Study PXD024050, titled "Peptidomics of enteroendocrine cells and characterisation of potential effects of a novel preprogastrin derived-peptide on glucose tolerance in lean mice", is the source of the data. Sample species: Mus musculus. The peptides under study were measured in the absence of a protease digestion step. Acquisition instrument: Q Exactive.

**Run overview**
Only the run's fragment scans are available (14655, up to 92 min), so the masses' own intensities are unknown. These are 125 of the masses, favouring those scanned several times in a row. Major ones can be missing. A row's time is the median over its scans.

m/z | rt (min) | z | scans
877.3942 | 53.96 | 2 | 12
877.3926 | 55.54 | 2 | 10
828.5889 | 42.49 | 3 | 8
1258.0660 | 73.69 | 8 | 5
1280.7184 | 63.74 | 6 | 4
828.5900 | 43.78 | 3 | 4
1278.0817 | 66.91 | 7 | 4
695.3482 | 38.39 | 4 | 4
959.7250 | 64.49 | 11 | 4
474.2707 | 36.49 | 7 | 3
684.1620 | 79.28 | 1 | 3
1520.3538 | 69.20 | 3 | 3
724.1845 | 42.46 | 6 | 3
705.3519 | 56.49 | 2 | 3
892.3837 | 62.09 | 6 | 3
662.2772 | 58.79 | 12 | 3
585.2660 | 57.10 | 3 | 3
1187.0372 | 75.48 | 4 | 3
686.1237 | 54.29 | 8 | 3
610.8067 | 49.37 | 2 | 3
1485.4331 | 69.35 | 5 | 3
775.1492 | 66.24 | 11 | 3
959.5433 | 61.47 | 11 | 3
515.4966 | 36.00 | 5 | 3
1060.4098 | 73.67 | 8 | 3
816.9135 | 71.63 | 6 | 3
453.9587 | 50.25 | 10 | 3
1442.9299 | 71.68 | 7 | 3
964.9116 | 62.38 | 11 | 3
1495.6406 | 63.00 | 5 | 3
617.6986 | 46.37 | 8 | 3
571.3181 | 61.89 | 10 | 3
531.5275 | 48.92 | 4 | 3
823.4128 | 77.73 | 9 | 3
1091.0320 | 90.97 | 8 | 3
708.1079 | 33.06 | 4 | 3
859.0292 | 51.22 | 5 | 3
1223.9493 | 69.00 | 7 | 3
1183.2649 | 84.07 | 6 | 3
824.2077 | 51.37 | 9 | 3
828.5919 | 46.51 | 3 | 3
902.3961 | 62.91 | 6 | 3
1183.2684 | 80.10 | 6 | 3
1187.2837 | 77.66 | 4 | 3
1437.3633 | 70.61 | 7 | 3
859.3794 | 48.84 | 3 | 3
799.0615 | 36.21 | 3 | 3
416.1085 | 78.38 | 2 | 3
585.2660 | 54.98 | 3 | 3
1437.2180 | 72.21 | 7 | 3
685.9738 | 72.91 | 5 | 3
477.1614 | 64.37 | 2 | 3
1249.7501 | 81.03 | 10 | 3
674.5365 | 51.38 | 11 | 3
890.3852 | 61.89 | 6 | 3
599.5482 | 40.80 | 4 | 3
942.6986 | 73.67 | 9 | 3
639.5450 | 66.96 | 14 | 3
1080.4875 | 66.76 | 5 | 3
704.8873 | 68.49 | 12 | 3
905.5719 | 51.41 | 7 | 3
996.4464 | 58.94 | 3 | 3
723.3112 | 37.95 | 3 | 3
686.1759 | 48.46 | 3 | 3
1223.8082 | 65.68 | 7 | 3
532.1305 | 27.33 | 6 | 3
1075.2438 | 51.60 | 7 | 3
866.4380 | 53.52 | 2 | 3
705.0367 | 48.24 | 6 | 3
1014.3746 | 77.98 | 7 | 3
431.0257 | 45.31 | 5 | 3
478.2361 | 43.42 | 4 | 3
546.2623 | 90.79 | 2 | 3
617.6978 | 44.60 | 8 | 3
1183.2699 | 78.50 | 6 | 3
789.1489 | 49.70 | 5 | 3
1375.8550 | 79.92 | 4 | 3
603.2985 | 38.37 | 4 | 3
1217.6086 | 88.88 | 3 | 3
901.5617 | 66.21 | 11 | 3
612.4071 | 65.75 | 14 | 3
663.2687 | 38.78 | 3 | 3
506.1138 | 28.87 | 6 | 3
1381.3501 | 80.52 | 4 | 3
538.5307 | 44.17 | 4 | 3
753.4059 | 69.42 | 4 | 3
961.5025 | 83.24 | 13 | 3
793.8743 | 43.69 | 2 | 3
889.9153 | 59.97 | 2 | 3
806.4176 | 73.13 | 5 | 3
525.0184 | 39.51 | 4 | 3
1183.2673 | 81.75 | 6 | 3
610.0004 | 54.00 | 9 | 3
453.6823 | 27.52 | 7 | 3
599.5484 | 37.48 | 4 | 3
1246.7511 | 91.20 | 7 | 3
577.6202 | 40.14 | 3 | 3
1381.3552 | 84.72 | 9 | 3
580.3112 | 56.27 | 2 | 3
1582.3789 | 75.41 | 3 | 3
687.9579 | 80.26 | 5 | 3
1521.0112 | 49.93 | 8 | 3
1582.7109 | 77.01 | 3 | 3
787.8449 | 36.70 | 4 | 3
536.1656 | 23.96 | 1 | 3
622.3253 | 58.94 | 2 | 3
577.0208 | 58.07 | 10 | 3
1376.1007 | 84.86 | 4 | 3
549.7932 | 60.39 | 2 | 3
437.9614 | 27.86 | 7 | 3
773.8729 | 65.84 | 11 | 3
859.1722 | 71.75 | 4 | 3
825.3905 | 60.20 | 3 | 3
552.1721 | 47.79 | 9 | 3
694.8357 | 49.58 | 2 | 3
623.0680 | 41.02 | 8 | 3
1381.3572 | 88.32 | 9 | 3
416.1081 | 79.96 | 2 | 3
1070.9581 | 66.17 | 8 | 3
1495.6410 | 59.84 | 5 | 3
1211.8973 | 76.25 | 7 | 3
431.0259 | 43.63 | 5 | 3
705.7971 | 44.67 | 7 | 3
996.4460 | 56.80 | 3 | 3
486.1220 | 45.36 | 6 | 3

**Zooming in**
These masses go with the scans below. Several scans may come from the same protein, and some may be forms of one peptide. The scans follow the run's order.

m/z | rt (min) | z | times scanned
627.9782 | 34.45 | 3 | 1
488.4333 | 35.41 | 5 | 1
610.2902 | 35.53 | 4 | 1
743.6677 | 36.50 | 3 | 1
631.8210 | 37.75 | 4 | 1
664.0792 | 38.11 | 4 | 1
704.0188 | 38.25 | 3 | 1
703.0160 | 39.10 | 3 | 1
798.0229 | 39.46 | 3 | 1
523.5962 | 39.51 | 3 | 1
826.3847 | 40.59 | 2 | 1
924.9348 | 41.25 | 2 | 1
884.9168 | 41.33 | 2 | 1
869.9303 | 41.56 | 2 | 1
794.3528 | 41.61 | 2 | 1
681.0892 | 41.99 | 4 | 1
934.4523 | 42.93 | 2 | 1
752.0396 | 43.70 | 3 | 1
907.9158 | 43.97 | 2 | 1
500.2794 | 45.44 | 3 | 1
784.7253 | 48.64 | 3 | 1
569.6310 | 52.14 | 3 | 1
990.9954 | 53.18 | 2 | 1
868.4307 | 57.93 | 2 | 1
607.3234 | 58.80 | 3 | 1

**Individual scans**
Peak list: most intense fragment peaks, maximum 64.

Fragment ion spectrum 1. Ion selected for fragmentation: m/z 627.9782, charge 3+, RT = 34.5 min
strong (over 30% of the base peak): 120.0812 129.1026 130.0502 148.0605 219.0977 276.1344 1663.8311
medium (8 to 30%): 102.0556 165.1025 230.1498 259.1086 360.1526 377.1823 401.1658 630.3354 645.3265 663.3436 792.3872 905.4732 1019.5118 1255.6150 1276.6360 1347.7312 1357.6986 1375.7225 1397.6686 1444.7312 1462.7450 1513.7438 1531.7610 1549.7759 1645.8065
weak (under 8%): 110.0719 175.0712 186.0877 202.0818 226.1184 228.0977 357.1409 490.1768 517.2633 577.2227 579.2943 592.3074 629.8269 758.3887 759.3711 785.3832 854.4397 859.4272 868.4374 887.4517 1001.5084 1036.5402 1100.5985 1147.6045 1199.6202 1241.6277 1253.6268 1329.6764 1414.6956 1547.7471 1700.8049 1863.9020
Top hit: FQTKSAELNKEVSSNAE (99%)
Peaks accounted for: E immonium (102.06), F immonium (120.08), y1-H2O (130.05), y1 (148.06), int SS (175.07), int NA (186.09), int SN (202.08), y2 (219.10), int TK (230.15), b2-NH3 (259.11), b2 (276.13), b3-NH3 (360.15), b3 (377.18), y5-NH3 (490.18), b5 (592.31), b11-H2O++ (629.83), b6-H2O (645.33), b6 (663.34), b7 (792.39), b16-NH3++ (859.43), b8-H2O (887.45), b8 (905.47), b9-H2O (1001.51), b9 (1019.51), b10 (1147.60), b11 (1276.64), a12 (1347.73), b12-H2O (1357.70), b12 (1375.72), b13-H2O (1444.73), b13 (1462.75), b14-H2O (1531.76), b14 (1549.78), b15-H2O (1645.81), b15 (1663.83)

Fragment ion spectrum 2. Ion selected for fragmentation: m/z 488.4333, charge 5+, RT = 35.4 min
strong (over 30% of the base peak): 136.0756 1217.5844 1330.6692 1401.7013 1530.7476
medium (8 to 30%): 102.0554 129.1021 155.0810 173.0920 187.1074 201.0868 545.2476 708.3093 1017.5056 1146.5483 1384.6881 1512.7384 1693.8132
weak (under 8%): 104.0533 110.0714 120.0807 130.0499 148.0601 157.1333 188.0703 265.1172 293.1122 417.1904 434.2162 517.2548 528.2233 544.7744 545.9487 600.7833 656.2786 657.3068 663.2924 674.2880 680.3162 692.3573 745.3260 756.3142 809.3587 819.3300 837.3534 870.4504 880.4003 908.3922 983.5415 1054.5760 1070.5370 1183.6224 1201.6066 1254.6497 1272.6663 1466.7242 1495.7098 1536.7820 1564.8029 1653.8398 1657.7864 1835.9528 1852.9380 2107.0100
Top hit: AEMREQYEALAEKNRRDAEE (99%)
Peaks accounted for: E immonium (102.06), M immonium (104.05), y1-H2O (130.05), Y immonium (136.08), y1 (148.06), a2 (173.09), b2 (201.09), int YE-CO (265.12), int YE (293.11), int EMR (417.19), int MREQ (545.25), y10-NH3++ (600.78), y12-H2O++ (692.36), b6 (745.33), a7 (880.40), b7 (908.39), y8 (1017.51), y9 (1146.55), y10 (1217.58), y11 (1330.67), y12-NH3 (1384.69), y12 (1401.70), y13-H2O (1512.74), y13 (1530.75), y14 (1693.81), y17 (2107.01)

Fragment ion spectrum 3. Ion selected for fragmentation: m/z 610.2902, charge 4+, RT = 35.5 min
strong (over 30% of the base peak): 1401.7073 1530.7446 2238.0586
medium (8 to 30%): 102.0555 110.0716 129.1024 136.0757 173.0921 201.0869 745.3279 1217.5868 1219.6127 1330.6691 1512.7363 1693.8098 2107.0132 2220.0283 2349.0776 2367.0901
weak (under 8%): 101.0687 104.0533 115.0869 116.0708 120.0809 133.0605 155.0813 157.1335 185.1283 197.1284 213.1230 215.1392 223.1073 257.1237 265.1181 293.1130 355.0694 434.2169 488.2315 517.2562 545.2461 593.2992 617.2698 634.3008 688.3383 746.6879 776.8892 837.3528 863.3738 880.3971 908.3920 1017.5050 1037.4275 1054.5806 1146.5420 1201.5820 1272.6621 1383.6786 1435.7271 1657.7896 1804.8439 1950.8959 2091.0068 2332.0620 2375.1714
Same neutral mass as scan 2, at another charge and at about the same time. Recurring here: scan 2's y8, y9, y10, y11, y12, y13, y14 and y17.
Top hit: AEMREQYEALAEKNRRDAEE (99%)
Peaks accounted for: E immonium (102.06), M immonium (104.05), Y immonium (136.08), int AL-CO (157.13), a2 (173.09), int AL (185.13), b2 (201.09), int YE-CO (265.12), int YE (293.11), b4 (488.23), int MREQ (545.25), b5 (617.27), b6 (745.33), y18+++ (746.69), a7 (880.40), b7 (908.39), y8 (1017.51), b8 (1037.43), y9 (1146.54), y10 (1217.59), y11 (1330.67), y12 (1401.71), y13-H2O (1512.74), y13 (1530.74), y14 (1693.81), y15-NH3 (1804.84), y16 (1950.90), b17 (2091.01), y17 (2107.01), y18-H2O (2220.03), y18 (2238.06), y19-H2O (2349.08), y19 (2367.09)

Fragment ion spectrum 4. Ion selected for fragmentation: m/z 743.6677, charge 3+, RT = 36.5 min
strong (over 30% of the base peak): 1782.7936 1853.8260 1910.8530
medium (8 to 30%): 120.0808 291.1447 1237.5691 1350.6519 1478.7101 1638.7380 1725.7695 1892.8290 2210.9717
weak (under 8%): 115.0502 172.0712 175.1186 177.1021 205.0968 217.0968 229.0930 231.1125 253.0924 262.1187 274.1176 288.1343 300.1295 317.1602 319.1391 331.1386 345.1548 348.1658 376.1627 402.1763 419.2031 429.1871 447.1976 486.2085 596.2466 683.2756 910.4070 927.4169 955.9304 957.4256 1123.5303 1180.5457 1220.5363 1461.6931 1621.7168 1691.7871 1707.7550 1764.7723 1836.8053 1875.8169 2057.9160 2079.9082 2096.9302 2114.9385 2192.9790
Top hit: GGGFGAGSC(cam)QLGGGRNISSC(cam)SSR (99%)
Peaks accounted for: b2 (115.05), F immonium (120.08), b3 (172.07), y1 (175.12), int GF-CO (177.10), int GF (205.10), int GGF (262.12), a4 (291.14), b4 (319.14), a5 (348.17), b5 (376.16), a6 (419.20), b6-H2O (429.19), b6 (447.20), b7-H2O (486.21), y5 (596.25), y6 (683.28), y8 (910.41), y18++ (927.42), y19++ (955.93), y10 (1123.53), y11 (1180.55), y12-NH3 (1220.54), y12 (1237.57), y13 (1350.65), y14-NH3 (1461.69), y14 (1478.71), y15-NH3 (1621.72), y15 (1638.74), y16-H2O (1707.76), y16 (1725.77), y17-H2O (1764.77), y17 (1782.79), y18-NH3 (1836.81), y18 (1853.83), y19-H2O (1892.83), y19 (1910.85), y20 (2057.92), y21-H2O (2096.93), y21 (2114.94)

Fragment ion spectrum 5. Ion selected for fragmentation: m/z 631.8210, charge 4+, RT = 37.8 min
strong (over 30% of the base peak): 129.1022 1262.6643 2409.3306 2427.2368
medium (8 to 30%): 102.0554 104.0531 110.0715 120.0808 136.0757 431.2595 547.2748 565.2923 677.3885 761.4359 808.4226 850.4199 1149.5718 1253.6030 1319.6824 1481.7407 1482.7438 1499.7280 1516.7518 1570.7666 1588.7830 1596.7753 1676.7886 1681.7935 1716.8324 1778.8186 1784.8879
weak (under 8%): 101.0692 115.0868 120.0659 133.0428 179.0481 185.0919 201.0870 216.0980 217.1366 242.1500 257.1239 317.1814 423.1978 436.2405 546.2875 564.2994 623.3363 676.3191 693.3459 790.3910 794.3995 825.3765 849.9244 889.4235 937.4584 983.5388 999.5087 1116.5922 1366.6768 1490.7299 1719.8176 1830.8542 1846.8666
Top hit: QTKSAELNKEVSSNAEMIQTSKT (90%)
Peaks accounted for: a1 (101.07), y1-H2O (102.06), M immonium (104.05), y1 (120.07), y3-H2O (317.18), y4 (436.24), y5-H2O (546.29), y5-NH3 (547.27), y5 (564.30), b10++ (565.29), y6 (677.39), b13-NH3++ (693.35), b15++ (794.40), y7 (808.42), b16-H2O++ (849.92), b16-NH3++ (850.42), y8 (937.46), b14-NH3 (1499.73), b14 (1516.75), b15-NH3 (1570.77), b16 (1716.83), b17-NH3 (1830.85)

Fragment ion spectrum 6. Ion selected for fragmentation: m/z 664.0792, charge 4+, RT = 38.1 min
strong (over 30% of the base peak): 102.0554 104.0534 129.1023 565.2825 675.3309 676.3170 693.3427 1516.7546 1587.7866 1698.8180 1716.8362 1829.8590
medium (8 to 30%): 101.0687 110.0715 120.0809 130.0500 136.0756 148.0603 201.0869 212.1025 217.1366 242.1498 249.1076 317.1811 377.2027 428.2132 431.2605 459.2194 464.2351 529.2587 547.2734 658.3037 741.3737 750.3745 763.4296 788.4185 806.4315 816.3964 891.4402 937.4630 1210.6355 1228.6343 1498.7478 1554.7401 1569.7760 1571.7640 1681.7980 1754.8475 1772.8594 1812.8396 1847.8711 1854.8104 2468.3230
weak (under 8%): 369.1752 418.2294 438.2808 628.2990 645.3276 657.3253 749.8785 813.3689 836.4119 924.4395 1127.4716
Against scan 5, this peptide measures about 129.03 Da heavier. Recurring here: that scan's b14 and b16. Moved by the same mass: scan 5's y4 to 565.28 (y5 here), y5 to 693.34 (y6 here), y6 to 806.43 (y7 here), y7 to 937.46 (y8 here).
Top hit: QTKSAELNKEVSSNAEMIQTSKTE (99%)
Peaks accounted for: E immonium (102.06), M immonium (104.05), y1-H2O (130.05), y1 (148.06), int AE (201.09), b2-H2O (212.10), int IQ (242.15), y2 (249.11), int TKS (317.18), y3 (377.20), int TSKT (418.23), b4-NH3 (428.21), y4 (464.24), y5-H2O (547.27), y5 (565.28), b6-NH3 (628.30), b6 (645.33), y6-H2O (675.33), y6-NH3 (676.32), y6 (693.34), b7-NH3 (741.37), b14-H2O++ (749.88), b14-NH3++ (750.37), y7-H2O (788.42), y7 (806.43), y16++ (891.44), b17++ (924.44), y8 (937.46), b11-H2O (1210.64), b11 (1228.63), b14-H2O (1498.75), b14 (1516.75), b15-H2O (1569.78), b15 (1587.79), b16-H2O (1698.82), b16 (1716.84), b17-H2O (1829.86), b17 (1847.87)

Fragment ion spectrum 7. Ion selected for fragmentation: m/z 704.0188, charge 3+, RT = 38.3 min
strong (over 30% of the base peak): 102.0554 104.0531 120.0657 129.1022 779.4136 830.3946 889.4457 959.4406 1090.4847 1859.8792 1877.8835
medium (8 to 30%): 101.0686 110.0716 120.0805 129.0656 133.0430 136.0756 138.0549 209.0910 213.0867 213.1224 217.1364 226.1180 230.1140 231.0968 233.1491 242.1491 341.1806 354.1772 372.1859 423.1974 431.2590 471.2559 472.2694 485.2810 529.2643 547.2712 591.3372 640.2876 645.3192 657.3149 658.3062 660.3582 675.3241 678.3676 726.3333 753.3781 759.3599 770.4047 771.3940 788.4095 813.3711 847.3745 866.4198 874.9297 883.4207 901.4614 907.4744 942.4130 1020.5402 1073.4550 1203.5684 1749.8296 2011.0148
Top hit: NKEVSSNAEMIQTSKTEIT (99%)
Peaks accounted for: y1-H2O (102.06), M immonium (104.05), y1 (120.07), int TE-H2O (213.09), b2-NH3 (226.12), int QT (230.11), int TE (231.10), y2 (233.15), int IQ (242.15), b3-H2O (354.18), b3 (372.19), b4 (471.26), y5 (591.34), b6 (645.32), b12-H2O++ (657.31), y6-H2O (660.36), y6 (678.37), b7 (759.36), y7 (779.41), b8-NH3 (813.37), b8 (830.39), b16-NH3++ (866.42), b16++ (874.93), y8 (907.47), b9-NH3 (942.41), b9 (959.44), y9 (1020.54), b10-NH3 (1073.46), b10 (1090.48), b11 (1203.57), b17-H2O (1859.88), b17 (1877.88)

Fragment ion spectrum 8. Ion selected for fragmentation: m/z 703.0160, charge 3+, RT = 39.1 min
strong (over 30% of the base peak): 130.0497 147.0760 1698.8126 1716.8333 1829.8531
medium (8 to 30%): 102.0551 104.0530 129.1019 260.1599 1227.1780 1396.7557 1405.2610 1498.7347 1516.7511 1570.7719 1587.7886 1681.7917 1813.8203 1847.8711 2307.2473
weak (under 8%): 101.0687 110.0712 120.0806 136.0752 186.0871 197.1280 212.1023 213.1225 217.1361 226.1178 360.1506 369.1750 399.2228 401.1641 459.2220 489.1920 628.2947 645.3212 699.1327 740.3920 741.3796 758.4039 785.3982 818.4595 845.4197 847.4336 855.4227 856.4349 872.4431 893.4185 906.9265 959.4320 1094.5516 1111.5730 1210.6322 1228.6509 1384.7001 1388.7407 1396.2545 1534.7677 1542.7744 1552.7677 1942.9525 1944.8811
Against scan 5, this peptide measures about 417.23 Da lighter. Recurring here: that scan's b14 and b16. Shifted by that mass: that scan's y5 to 147.08 (y1 here), y6 to 260.16 (y2 here).
Top hit: QTKSAELNKEVSSNAEMIQ (99%)
Peaks accounted for: E immonium (102.06), M immonium (104.05), y1-NH3 (130.05), y1 (147.08), int NA (186.09), b2-H2O (212.10), y2 (260.16), int SSNA (360.15), b6-NH3 (628.29), b6 (645.32), b7-H2O (740.39), b7-NH3 (741.38), b7 (758.40), b15-H2O++ (785.40), b8-NH3 (855.42), b8 (872.44), b10-H2O (1111.57), b11-H2O (1210.63), b11 (1228.65), b13-H2O (1384.70), b14-H2O (1498.73), b14 (1516.75), b15-NH3 (1570.77), b15 (1587.79), b16-H2O (1698.81), b16 (1716.83), b17-H2O (1829.85), b17 (1847.87), b18-H2O (1942.95)

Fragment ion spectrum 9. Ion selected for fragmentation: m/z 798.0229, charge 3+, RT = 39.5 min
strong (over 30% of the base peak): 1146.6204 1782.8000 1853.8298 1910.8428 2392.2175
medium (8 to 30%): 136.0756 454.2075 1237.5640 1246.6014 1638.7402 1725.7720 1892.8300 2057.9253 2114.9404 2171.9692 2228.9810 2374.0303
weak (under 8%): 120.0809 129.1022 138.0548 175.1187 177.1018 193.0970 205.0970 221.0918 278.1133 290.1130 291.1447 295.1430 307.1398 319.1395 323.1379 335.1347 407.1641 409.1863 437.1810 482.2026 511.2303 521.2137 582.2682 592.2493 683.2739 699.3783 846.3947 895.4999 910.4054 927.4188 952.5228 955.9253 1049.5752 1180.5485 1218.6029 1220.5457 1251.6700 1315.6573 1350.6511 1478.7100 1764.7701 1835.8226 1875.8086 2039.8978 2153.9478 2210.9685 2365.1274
Relative to scan 4, this peptide measures about 163.07 Da heavier. Recurring here: scan 4's y16, y17, y18, y18++, y19, y19++, y20 and y21. Moved by the same mass: scan 4's b2 to 278.11 (b3 here), b3 to 335.13 (b4 here), b4 to 482.20 (b5 here).
Top hit: YGGGFGAGSC(cam)QLGGGRNISSC(cam)SSR (99%)
Peaks accounted for: F immonium (120.08), Y immonium (136.08), y1 (175.12), int GF-CO (177.10), a2 (193.10), int GF (205.10), b2 (221.09), b3 (278.11), y5-NH3++ (290.11), a4 (307.14), int GGGF (319.14), b4 (335.13), a5 (454.21), b5 (482.20), b6-H2O (521.21), y11-NH3++ (582.27), b7-H2O (592.25), y6 (683.27), b18-H2O++ (846.39), y8 (910.41), y18++ (927.42), y19++ (955.93), y11 (1180.55), y12-NH3 (1220.55), y12 (1237.56), y13 (1350.65), y14 (1478.71), y15 (1638.74), y16 (1725.77), y17-H2O (1764.77), y17 (1782.80), y18-H2O (1835.82), y18 (1853.83), y19-H2O (1892.83), y19 (1910.84), y20-H2O (2039.90), y20 (2057.93), y21 (2114.94), y22-H2O (2153.95), y22 (2171.97), y23-H2O (2210.97), y23 (2228.98)

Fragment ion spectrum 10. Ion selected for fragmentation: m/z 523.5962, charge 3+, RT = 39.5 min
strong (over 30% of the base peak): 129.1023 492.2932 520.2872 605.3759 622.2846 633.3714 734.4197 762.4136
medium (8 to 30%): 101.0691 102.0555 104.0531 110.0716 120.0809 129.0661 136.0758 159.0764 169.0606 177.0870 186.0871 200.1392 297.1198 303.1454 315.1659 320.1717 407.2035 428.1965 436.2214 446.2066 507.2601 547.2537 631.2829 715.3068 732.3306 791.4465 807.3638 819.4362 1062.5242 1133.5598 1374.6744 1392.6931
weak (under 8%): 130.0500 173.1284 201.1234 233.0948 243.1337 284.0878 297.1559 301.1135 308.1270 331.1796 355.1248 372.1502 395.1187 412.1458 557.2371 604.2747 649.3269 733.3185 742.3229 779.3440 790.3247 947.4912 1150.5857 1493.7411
Top hit: YRSLLEGQDAKMTG (99%)
Peaks accounted for: E immonium (102.06), M immonium (104.05), Y immonium (136.08), y2-H2O (159.08), int SL-CO (173.13), y2 (177.09), int GQ (186.09), int AK (200.14), int SL (201.12), int MT (233.09), int LE (243.13), int GQD (301.11), b2-NH3 (303.15), y3 (308.13), int DAK (315.17), b2 (320.17), int AKM (331.18), int GQDA (372.15), b3 (407.20), y4 (436.22), int DAKM (446.21), a4 (492.29), y5 (507.26), b4 (520.29), y6-H2O (604.27), a5 (605.38), y6 (622.28), b5 (633.37), y7-H2O (732.33), y7-NH3 (733.32), a6 (734.42), b6 (762.41), y8 (807.36), b7 (819.44), b8 (947.49), b9 (1062.52), b10 (1133.56), b12-H2O (1374.67), b12 (1392.69), b13 (1493.74)

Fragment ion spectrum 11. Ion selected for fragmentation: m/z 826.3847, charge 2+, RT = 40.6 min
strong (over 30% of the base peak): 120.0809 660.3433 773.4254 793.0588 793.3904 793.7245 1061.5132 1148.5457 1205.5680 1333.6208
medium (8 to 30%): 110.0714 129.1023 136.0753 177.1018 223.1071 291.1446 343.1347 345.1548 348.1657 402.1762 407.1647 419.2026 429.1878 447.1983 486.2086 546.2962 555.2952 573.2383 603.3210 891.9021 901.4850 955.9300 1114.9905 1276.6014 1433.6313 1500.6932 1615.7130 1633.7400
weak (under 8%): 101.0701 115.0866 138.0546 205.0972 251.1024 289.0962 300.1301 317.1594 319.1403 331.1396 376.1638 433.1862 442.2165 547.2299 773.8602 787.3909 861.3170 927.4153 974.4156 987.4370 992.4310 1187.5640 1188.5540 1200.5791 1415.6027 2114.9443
Relative to scan 4, this peptide measures about 577.23 Da lighter. Shared peaks include that scan's b4, b5 and b6. Moved by the same mass: that scan's y10 to 546.30 (y5 here), y11 to 603.32 (y6 here), y12 to 660.34 (y7 here), y13 to 773.43 (y8 here), y14 to 901.49 (y9 here).
Top hit: GGGFGAGSC(cam)QLGGGRNIS (99%)
Peaks accounted for: Q immonium (101.07), F immonium (120.08), int GF-CO (177.10), int GF (205.10), int C(cam)Q (289.10), a4 (291.14), b4 (319.14), a5 (348.17), b5 (376.16), a6 (419.20), b6-H2O (429.19), b6 (447.20), b7-H2O (486.21), y5 (546.30), b8-H2O (573.24), y6 (603.32), y7 (660.34), y8 (773.43), b17++ (773.86), y9 (901.49), b11-H2O (974.42), b11 (992.43), y10 (1061.51), y11 (1148.55), y12-H2O (1187.56), y12-NH3 (1188.55), y12 (1205.57), y13 (1276.60), y14 (1333.62), b16 (1433.63)

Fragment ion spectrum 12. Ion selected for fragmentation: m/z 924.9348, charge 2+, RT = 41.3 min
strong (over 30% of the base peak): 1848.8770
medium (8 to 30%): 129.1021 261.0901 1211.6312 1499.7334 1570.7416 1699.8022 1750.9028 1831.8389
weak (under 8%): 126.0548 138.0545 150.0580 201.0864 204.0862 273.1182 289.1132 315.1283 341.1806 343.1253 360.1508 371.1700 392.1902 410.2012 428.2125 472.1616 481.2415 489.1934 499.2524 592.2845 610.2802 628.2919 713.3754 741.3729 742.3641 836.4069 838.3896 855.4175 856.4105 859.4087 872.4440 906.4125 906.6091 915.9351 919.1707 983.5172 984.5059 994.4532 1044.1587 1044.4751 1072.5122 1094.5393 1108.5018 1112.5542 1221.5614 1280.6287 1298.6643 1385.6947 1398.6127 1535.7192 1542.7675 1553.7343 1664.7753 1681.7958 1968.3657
Top hit: (pyro)-QTKSAELNKEVSSNAEM (99%)
Peaks accounted for: y1 (150.06), y2-H2O (261.09), int SNA (273.12), int SSN (289.11), int NAE (315.13), b3 (341.18), int SSNA (360.15), b4-H2O (410.20), b4 (428.21), b5-H2O (481.24), b5 (499.25), b6-H2O (610.28), b6 (628.29), b7 (741.37), b8-NH3 (838.39), b8 (855.42), precursor-H2O++ (915.94), b9 (983.52), y9 (994.45), b10-H2O (1094.54), y10 (1108.50), b10 (1112.55), b11 (1211.63), y11 (1221.56), b12-H2O (1280.63), b12 (1298.66), b13 (1385.69), b14 (1499.73), a15 (1542.77), b15-NH3 (1553.73), b15 (1570.74), b16-H2O (1681.80), b16 (1699.80)

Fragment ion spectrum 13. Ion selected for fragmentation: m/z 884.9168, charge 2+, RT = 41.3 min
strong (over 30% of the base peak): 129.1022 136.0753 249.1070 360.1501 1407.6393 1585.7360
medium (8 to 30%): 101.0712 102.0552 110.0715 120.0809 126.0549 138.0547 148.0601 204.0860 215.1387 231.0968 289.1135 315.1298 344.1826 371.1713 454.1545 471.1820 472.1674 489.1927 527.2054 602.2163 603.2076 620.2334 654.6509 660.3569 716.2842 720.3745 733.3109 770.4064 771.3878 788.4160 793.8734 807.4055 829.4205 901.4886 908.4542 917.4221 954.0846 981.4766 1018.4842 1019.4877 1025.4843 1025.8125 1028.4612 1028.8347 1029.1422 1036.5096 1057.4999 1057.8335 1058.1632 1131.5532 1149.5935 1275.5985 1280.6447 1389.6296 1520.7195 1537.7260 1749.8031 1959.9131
Top hit: SSNAEMIQTSKTEITE (99%)
Peaks accounted for: Q immonium (101.07), E immonium (102.06), y1 (148.06), int IT (215.14), y2-H2O (231.10), y2 (249.11), b3 (289.11), int NAE (315.13), y3-H2O (344.18), b4 (360.15), b5-H2O (471.18), b5-NH3 (472.17), b5 (489.19), b6-H2O (602.22), b6-NH3 (603.21), b6 (620.23), b7-NH3 (716.28), y6 (720.37), b7 (733.31), y7 (807.41), y8 (908.45), y9-NH3 (1019.49), y9 (1036.51), y10 (1149.59), y11 (1280.64), b13-H2O (1389.63), b13 (1407.64), b14 (1520.72)

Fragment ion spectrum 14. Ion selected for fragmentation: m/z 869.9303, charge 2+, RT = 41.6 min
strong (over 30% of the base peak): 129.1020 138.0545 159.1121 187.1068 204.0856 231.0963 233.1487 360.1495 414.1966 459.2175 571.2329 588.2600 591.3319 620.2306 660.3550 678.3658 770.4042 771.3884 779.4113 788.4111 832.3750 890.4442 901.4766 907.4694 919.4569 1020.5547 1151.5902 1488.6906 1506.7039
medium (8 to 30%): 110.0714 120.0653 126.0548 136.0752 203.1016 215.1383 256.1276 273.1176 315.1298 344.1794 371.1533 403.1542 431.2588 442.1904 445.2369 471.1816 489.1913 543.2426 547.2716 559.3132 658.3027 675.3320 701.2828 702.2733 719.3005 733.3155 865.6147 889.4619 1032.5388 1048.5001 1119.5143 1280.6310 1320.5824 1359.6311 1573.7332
Compared with scan 7, this peptide measures about 371.19 Da lighter. Recurring here: that scan's y1, y2, y5, y6, y7, y8 and y9. Shifted by that mass: that scan's b8 to 459.22 (b5 here), b9 to 588.26 (b6 here), b10 to 719.30 (b7 here), b17 to 1506.70 (b14 here).
Top hit: VSSNAEMIQTSKTEIT (99%)
Peaks accounted for: y1 (120.07), a2 (159.11), b2 (187.11), int TE-CO (203.10), y2-H2O (215.14), int TE (231.10), y2 (233.15), b3-H2O (256.13), int SNA (273.12), int NAE (315.13), y3-H2O (344.18), int SSNA (360.15), b4-NH3 (371.15), b5-NH3 (442.19), int QTSK (445.24), b5 (459.22), b6-NH3 (571.23), b6 (588.26), y5 (591.33), y6-H2O (660.36), y6 (678.37), b7-H2O (701.28), b7-NH3 (702.27), b7 (719.30), y7 (779.41), y8-H2O (889.46), y8-NH3 (890.44), y8 (907.47), y9 (1020.55), y10 (1151.59), y11 (1280.63), b14-H2O (1488.69), b14 (1506.70)

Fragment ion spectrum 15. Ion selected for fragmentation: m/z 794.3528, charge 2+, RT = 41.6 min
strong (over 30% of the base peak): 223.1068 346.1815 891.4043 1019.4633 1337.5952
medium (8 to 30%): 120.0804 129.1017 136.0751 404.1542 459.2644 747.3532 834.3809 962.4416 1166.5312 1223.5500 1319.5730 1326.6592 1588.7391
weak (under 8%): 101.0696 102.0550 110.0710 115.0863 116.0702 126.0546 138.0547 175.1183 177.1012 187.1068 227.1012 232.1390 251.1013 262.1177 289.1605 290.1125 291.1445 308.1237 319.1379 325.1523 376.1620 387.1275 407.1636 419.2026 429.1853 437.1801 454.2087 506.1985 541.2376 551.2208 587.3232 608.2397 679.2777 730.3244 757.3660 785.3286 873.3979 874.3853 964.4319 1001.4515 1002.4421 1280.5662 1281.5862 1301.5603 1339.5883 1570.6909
Top hit: SYGGGFGAGSC(cam)QLGGGR (99%)
Peaks accounted for: Q immonium (101.07), F immonium (120.08), Y immonium (136.08), y1 (175.12), a2 (223.11), y2 (232.14), b2 (251.10), int GGF (262.12), y3 (289.16), b3-H2O (290.11), b3 (308.12), int GGGF (319.14), y4 (346.18), b5-H2O (404.15), y5 (459.26), b6-H2O (551.22), y6 (587.32), b7-H2O (608.24), b8-H2O (679.28), y7-NH3 (730.32), y7 (747.35), y8 (834.38), y9-H2O (873.40), y9-NH3 (874.39), y9 (891.40), y10 (962.44), y11-H2O (1001.45), y11-NH3 (1002.44), y11 (1019.46), y12 (1166.53), y13 (1223.55), y14 (1280.57), y15-H2O (1319.57), y15 (1337.60)

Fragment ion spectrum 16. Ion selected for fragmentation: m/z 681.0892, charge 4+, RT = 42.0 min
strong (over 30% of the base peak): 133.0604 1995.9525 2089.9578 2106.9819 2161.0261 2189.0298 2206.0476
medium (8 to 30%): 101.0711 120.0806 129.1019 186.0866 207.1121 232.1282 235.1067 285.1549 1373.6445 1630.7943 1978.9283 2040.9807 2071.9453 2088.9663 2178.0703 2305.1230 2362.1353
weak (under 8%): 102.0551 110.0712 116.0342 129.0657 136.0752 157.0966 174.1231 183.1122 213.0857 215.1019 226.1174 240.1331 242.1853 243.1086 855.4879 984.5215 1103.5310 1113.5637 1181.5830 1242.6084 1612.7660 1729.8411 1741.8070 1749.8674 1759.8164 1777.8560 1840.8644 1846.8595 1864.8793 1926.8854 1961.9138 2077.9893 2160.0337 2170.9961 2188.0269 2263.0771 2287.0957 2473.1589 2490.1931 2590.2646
Top hit: AYLKKNHEEEMKEFSNQVVGQVN (99%)
Peaks accounted for: Q immonium (101.07), E immonium (102.06), H immonium (110.07), y1-NH3 (116.03), F immonium (120.08), int VG-CO (129.10), y1 (133.06), Y immonium (136.08), int VG (157.10), int GQ (186.09), a2 (207.11), y2-NH3 (215.10), y2 (232.13), b2 (235.11), int LK (242.19), int NQ (243.11), int VGQ (285.15), b7 (855.49), b8 (984.52), b18++ (1103.53), b9 (1113.56), b20++ (1181.58), b10 (1242.61), b11 (1373.64), b13-H2O (1612.77), b13 (1630.79), b14 (1777.86), b15-H2O (1846.86), b15 (1864.88), b16-NH3 (1961.91), b16 (1978.93), b17-H2O (2088.97), b17-NH3 (2089.96), b17 (2106.98), b18-H2O (2188.03), b18-NH3 (2189.03), b18 (2206.05), b19-H2O (2287.10), b19 (2305.12), b20 (2362.14), b21-NH3 (2473.16), b21 (2490.19)

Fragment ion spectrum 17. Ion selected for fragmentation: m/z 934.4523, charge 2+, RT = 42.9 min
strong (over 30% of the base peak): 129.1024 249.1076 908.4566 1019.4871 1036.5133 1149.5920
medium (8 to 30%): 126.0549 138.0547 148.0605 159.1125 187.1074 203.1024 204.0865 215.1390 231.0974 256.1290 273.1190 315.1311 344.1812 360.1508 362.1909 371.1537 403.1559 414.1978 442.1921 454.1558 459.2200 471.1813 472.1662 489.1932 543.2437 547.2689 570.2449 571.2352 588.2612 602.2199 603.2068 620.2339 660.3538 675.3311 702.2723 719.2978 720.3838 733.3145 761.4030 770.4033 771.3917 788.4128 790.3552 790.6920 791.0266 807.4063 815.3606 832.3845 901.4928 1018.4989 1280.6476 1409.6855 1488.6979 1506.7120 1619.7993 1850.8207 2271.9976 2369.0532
Compared with scan 13, this peptide measures about 99.07 Da heavier. Recurring here: scan 13's y1, y2, y6, y7, y8, y9, y10 and y11. Moved by the same mass: scan 13's b4 to 459.22 (b5 here), b5 to 588.26 (b6 here), b6 to 719.30 (b7 here), b7 to 832.38 (b8 here), b13 to 1506.71 (b14 here).
Top hit: VSSNAEMIQTSKTEITE (99%)
Peaks accounted for: y1 (148.06), a2 (159.11), b2 (187.11), int IT (215.14), y2-H2O (231.10), y2 (249.11), b3-H2O (256.13), int SNA (273.12), int NAE (315.13), y3-H2O (344.18), int SSNA (360.15), y3 (362.19), b4-NH3 (371.15), b5-NH3 (442.19), b5 (459.22), b6-H2O (570.24), b6-NH3 (571.24), b6 (588.26), b7-NH3 (702.27), b7 (719.30), y6 (720.38), y7 (807.41), b8-NH3 (815.36), b8 (832.38), y8 (908.46), y9-H2O (1018.50), y9-NH3 (1019.49), y9 (1036.51), y10 (1149.59), y11 (1280.65), y12 (1409.69), b14-H2O (1488.70), b14 (1506.71), b15 (1619.80)

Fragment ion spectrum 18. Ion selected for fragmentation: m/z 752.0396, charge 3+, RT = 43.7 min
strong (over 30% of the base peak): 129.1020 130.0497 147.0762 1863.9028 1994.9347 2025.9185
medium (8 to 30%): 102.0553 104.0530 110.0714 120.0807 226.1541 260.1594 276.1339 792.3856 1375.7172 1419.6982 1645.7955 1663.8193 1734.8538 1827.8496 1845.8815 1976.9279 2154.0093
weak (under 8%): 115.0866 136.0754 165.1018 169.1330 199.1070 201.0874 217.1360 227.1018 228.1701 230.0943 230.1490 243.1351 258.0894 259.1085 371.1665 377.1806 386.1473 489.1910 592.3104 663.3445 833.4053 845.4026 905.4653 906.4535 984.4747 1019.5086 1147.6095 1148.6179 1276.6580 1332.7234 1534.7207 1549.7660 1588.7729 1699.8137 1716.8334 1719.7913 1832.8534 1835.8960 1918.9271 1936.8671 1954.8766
Relative to scan 8, the neutral mass is about 147.07 Da heavier. Shared peaks include scan 8's y1 and y2. Moved by the same mass: scan 8's b6 to 792.39 (b7 here), b7 to 905.47 (b8 here), b8 to 1019.51 (b9 here), b11 to 1375.72 (b12 here), b14 to 1663.82 (b15 here).
Top hit: FQTKSAELNKEVSSNAEMIQ (99%)
Peaks accounted for: E immonium (102.06), M immonium (104.05), F immonium (120.08), y1-NH3 (130.05), y1 (147.08), int AE (201.09), int TK (230.15), y2-NH3 (243.14), b2-NH3 (259.11), y2 (260.16), b2 (276.13), b3 (377.18), b5 (592.31), b6 (663.34), b7 (792.39), b8 (905.47), b9 (1019.51), b10 (1147.61), b11 (1276.66), b12 (1375.72), b14 (1549.77), b15-H2O (1645.80), b15 (1663.82), b16-H2O (1716.83), b16 (1734.85), a17 (1835.90), b17-H2O (1845.88), b17 (1863.90), b18-H2O (1976.93), b18 (1994.93)

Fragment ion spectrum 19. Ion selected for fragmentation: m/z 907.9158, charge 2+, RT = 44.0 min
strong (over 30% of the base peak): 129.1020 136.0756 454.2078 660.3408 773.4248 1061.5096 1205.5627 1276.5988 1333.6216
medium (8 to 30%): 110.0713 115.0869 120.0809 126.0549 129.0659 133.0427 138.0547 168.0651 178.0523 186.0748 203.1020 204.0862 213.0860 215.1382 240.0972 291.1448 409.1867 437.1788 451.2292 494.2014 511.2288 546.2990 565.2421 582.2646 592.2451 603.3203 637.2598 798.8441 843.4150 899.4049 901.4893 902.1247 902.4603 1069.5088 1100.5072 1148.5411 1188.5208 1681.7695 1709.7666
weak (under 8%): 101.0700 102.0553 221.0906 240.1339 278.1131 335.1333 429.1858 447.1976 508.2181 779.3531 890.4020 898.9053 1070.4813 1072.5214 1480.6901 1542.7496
Compared with scan 11, this peptide measures about 163.06 Da heavier. Recurring here: that scan's y7, y8, y9, y10, y11, y12, y13 and y14.
Top hit: YGGGFGAGSC(cam)QLGGGRNIS (99%)
Peaks accounted for: Q immonium (101.07), F immonium (120.08), int GA (129.07), C(cam) immonium (133.04), Y immonium (136.08), b2 (221.09), b3 (278.11), b4 (335.13), y5 (546.30), b7-H2O (592.25), y6 (603.32), y7 (660.34), y8 (773.42), b17++ (798.84), precursor-H2O++ (898.91), precursor-NH3++ (899.40), y9 (901.49), y10 (1061.51), y11 (1148.54), y12-NH3 (1188.52), y12 (1205.56), y13 (1276.60), y14 (1333.62), y15 (1480.69), a18 (1681.77), b18 (1709.77)

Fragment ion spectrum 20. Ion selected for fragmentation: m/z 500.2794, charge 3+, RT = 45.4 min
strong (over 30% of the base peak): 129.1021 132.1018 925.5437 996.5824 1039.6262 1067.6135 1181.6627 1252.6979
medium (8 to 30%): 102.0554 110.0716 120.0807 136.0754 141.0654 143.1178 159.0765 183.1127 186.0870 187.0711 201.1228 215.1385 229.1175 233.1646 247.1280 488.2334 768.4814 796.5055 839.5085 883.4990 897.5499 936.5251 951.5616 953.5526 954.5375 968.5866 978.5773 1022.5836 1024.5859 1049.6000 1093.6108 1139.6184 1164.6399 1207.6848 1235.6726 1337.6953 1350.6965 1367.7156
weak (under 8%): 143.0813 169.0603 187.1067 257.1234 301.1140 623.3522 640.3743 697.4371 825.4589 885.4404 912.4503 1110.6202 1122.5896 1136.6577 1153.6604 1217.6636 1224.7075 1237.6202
Top hit: KVRALEAANADLEV (85%)
Peaks accounted for: E immonium (102.06), y2-H2O (229.12), y2 (247.13), b6 (697.44), b7 (768.48), b8 (839.51), b9-NH3 (936.53), b9 (953.55), b10 (1024.59), b11-NH3 (1122.59), b11 (1139.62), a12 (1224.71), b12-NH3 (1235.67), b12 (1252.70)

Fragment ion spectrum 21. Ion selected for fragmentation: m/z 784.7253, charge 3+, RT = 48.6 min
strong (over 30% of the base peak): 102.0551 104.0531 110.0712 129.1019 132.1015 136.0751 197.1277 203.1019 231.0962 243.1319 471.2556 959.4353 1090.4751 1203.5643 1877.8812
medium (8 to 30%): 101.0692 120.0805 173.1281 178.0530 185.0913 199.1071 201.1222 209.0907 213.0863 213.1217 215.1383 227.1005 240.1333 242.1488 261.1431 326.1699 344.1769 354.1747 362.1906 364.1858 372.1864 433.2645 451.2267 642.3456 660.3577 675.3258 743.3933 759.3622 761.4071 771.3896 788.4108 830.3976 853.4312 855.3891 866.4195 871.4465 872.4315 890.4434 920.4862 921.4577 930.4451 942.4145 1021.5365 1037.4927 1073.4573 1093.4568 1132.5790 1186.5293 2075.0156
Relative to scan 7, this peptide measures about 242.12 Da heavier. Shared peaks include scan 7's b3, b4, b7, b8, b9, b10, b11 and b17. Shifted by that mass: scan 7's y1 to 362.19 (y3 here), y6 to 920.49 (y8 here), y7 to 1021.54 (y9 here).
Top hit: NKEVSSNAEMIQTSKTEITEL (99%)
Peaks accounted for: Q immonium (101.07), E immonium (102.06), M immonium (104.05), y1 (132.10), int IT-H2O (197.13), int TE-CO (203.10), int TE-H2O (213.09), int IT (215.14), int TE (231.10), int IQ (242.15), y2-H2O (243.13), y2 (261.14), y3-H2O (344.18), b3-H2O (354.17), y3 (362.19), b3 (372.19), b4 (471.26), b7 (759.36), b8 (830.40), b16-NH3++ (866.42), y8 (920.49), b17-H2O++ (930.45), b9-NH3 (942.41), b9 (959.44), y9 (1021.54), b10-NH3 (1073.46), b10 (1090.48), y10-NH3 (1132.58), b11-NH3 (1186.53), b11 (1203.56), b17 (1877.88)

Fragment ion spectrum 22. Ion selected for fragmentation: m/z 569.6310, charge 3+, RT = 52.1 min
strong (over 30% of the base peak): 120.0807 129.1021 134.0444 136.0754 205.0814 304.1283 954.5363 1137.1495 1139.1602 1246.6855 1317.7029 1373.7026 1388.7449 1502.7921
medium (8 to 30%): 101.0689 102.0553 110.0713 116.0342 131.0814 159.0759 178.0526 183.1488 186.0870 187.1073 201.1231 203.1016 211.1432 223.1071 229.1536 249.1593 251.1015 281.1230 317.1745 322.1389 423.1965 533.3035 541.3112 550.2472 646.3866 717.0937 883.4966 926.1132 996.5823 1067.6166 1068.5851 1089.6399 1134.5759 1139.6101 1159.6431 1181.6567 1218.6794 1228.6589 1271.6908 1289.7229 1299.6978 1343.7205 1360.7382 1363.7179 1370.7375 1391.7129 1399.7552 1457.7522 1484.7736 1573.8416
Top hit: ASYLDKVRALEAANAD (99%)
Peaks accounted for: E immonium (102.06), y1-H2O (116.03), a2 (131.08), y1 (134.04), Y immonium (136.08), b2 (159.08), int AN (186.09), y2 (205.08), int SY-CO (223.11), int SY (251.10), b3-H2O (304.13), b3 (322.14), b5 (550.25), y11-H2O (1139.61), a11 (1218.68), b11-H2O (1228.66), b11 (1246.69), a12 (1289.72), b12-H2O (1299.70), b12 (1317.70), b13-H2O (1370.74), b13 (1388.74), b14-H2O (1484.77), b14 (1502.79), b15 (1573.84)

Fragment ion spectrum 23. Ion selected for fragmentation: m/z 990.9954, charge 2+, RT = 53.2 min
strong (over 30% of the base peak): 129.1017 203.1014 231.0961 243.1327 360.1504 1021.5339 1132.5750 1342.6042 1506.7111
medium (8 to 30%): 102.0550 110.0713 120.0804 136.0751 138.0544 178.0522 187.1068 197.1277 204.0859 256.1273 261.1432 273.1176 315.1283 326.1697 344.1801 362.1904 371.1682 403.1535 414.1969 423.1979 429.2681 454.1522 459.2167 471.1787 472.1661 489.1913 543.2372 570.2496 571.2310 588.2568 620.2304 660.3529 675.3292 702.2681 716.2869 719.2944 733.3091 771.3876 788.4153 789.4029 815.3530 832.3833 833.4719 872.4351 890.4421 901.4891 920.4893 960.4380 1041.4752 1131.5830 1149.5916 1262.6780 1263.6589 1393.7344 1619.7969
Relative to scan 17, the neutral mass is about 113.09 Da heavier. The peaks in common include scan 17's b2, b5, b6, b7, b8, b14 and b15. Moved by the same mass: scan 17's y1 to 261.14 (y2 here), y2 to 362.19 (y3 here), y7 to 920.49 (y8 here), y8 to 1021.53 (y9 here), y9 to 1149.59 (y10 here).
Top hit: VSSNAEMIQTSKTEITEL (99%)
Peaks accounted for: E immonium (102.06), b2 (187.11), int TE-CO (203.10), int TE (231.10), y2-H2O (243.13), b3-H2O (256.13), y2 (261.14), int SNA (273.12), int NAE (315.13), y3-H2O (344.18), int SSNA (360.15), y3 (362.19), b5 (459.22), b6-H2O (570.25), b6-NH3 (571.23), b6 (588.26), b7-NH3 (702.27), b7 (719.29), b8-NH3 (815.35), b8 (832.38), y8 (920.49), b9 (960.44), y9 (1021.53), y10-H2O (1131.58), y10-NH3 (1132.58), y10 (1149.59), y11 (1262.68), y12 (1393.73), b14 (1506.71), b15 (1619.80)

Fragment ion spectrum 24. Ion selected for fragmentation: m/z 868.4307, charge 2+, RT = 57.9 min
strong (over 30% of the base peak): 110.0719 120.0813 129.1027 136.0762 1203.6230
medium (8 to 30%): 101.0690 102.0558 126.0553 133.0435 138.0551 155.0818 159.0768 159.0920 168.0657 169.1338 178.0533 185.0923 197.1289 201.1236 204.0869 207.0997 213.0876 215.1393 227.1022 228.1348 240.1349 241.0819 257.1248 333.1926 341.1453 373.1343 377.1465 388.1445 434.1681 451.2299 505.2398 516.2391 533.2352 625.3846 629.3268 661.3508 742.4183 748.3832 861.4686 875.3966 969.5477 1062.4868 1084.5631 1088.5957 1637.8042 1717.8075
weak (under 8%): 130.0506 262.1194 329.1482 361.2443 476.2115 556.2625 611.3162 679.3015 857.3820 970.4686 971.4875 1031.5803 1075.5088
Top hit: GDFGGVDGGLLSGNEKIT (99%)
Peaks accounted for: y1-H2O (102.06), F immonium (120.08), y2-H2O (215.14), int GGL (228.13), int FGG (262.12), int GGVD (329.15), y3 (361.24), b4 (377.15), int SGNE (388.14), b5 (434.17), a6 (505.24), b6 (533.24), y6 (661.35), y7 (748.38), b10-H2O (857.38), y8 (861.47), b10 (875.40), b11-H2O (970.47), y10 (1031.58), b12 (1075.51), y11 (1088.60), y12 (1203.62)

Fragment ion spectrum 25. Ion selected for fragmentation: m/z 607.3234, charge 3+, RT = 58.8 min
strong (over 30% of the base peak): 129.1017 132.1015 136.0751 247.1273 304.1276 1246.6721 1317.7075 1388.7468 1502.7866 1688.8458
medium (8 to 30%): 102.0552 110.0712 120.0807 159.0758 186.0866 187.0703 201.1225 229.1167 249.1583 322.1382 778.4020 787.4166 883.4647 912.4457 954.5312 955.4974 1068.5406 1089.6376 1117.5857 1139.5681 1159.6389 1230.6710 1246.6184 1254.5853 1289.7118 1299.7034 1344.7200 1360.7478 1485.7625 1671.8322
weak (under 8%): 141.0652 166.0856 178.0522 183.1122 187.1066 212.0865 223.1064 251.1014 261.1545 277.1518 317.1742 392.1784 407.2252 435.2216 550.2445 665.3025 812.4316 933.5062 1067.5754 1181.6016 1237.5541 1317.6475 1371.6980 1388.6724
Compared with scan 22, this peptide measures about 113.08 Da heavier. Shared peaks include that scan's b2, b3, b5, b11, b12, b13 and b14. Moved by the same mass: scan 22's y1 to 247.13 (y2 here).
Top hit: ASYLDKVRALEAANADL (99%)
Peaks accounted for: E immonium (102.06), y1 (132.10), Y immonium (136.08), b2-H2O (141.07), b2 (159.08), int AN (186.09), int AD (187.07), int SY-CO (223.11), y2-H2O (229.12), y2 (247.13), int YL-CO (249.16), int SY (251.10), int YL (277.15), b3-H2O (304.13), b3 (322.14), int YLD (392.18), a4 (407.23), b4 (435.22), b5 (550.24), b15++ (787.42), b8 (933.51), b11 (1246.67), a12 (1289.71), b12-H2O (1299.70), b12 (1317.71), a13 (1360.75), b13 (1388.75), b14-NH3 (1485.76), b14 (1502.79), b16-NH3 (1671.83), b16 (1688.85)

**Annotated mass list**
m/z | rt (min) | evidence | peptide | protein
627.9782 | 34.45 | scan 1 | FQTKSAELNKEVSSNAE | Krt13 (or a close relative)
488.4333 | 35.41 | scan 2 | AEMREQYEALAEKNRRDAEE | Krt13 (or a close relative)
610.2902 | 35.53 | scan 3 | AEMREQYEALAEKNRRDAEE | Krt13 (or a close relative)
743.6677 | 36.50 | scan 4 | GGGFGAGSC(cam)QLGGGRNISSC(cam)SSR | Krt13 (or a close relative)
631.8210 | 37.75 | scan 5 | QTKSAELNKEVSSNAEMIQTSKT | Krt13 (or a close relative)
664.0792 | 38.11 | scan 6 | QTKSAELNKEVSSNAEMIQTSKTE | Krt13 (or a close relative)
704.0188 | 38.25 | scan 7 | NKEVSSNAEMIQTSKTEIT | Krt13 (or a close relative)
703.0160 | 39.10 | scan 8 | QTKSAELNKEVSSNAEMIQ | Krt13 (or a close relative)
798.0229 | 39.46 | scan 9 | YGGGFGAGSC(cam)QLGGGRNISSC(cam)SSR | Krt13 (or a close relative)
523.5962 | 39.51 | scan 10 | YRSLLEGQDAKMTG | Krt13 (or a close relative)
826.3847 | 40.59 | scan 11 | GGGFGAGSC(cam)QLGGGRNIS | Krt13 (or a close relative)
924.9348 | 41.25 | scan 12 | (pyro)-QTKSAELNKEVSSNAEM | Krt13 (or a close relative)
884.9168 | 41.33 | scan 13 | SSNAEMIQTSKTEITE | Krt13 (or a close relative)
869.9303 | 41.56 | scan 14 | VSSNAEMIQTSKTEIT | Krt13 (or a close relative)
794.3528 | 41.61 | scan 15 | SYGGGFGAGSC(cam)QLGGGR | Krt13 (or a close relative)
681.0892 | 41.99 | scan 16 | AYLKKNHEEEMKEFSNQVVGQVN | Krt13 (or a close relative)
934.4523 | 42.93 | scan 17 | VSSNAEMIQTSKTEITE | Krt13 (or a close relative)
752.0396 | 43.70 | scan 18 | FQTKSAELNKEVSSNAEMIQ | Krt13 (or a close relative)
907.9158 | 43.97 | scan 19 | YGGGFGAGSC(cam)QLGGGRNIS | Krt13 (or a close relative)
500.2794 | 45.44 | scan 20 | KVRALEAANADLEV | -
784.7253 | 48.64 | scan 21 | NKEVSSNAEMIQTSKTEITEL | Krt13 (or a close relative)
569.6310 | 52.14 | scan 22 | ASYLDKVRALEAANAD | Krt13 (or a close relative)
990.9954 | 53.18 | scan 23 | VSSNAEMIQTSKTEITEL | Krt13 (or a close relative)
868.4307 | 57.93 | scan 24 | GDFGGVDGGLLSGNEKIT | Krt13 (or a close relative)
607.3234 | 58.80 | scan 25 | ASYLDKVRALEAANADL | Krt13 (or a close relative)

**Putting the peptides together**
- Scans 1, 2, 3, 4, 5, 6, 7, 8, 9, 10, 11, 12, 13, 14, 15, 16, 17, 18, 19, 21, 22, 23, 24 and 25: 23 peptides of Keratin, type I cytoskeletal 13 (Krt13, P08730). These scans cover residues 11-35, 82-99, 108-124, 229-251, 267-286, 288-316 and 397-410 of its 437 residues.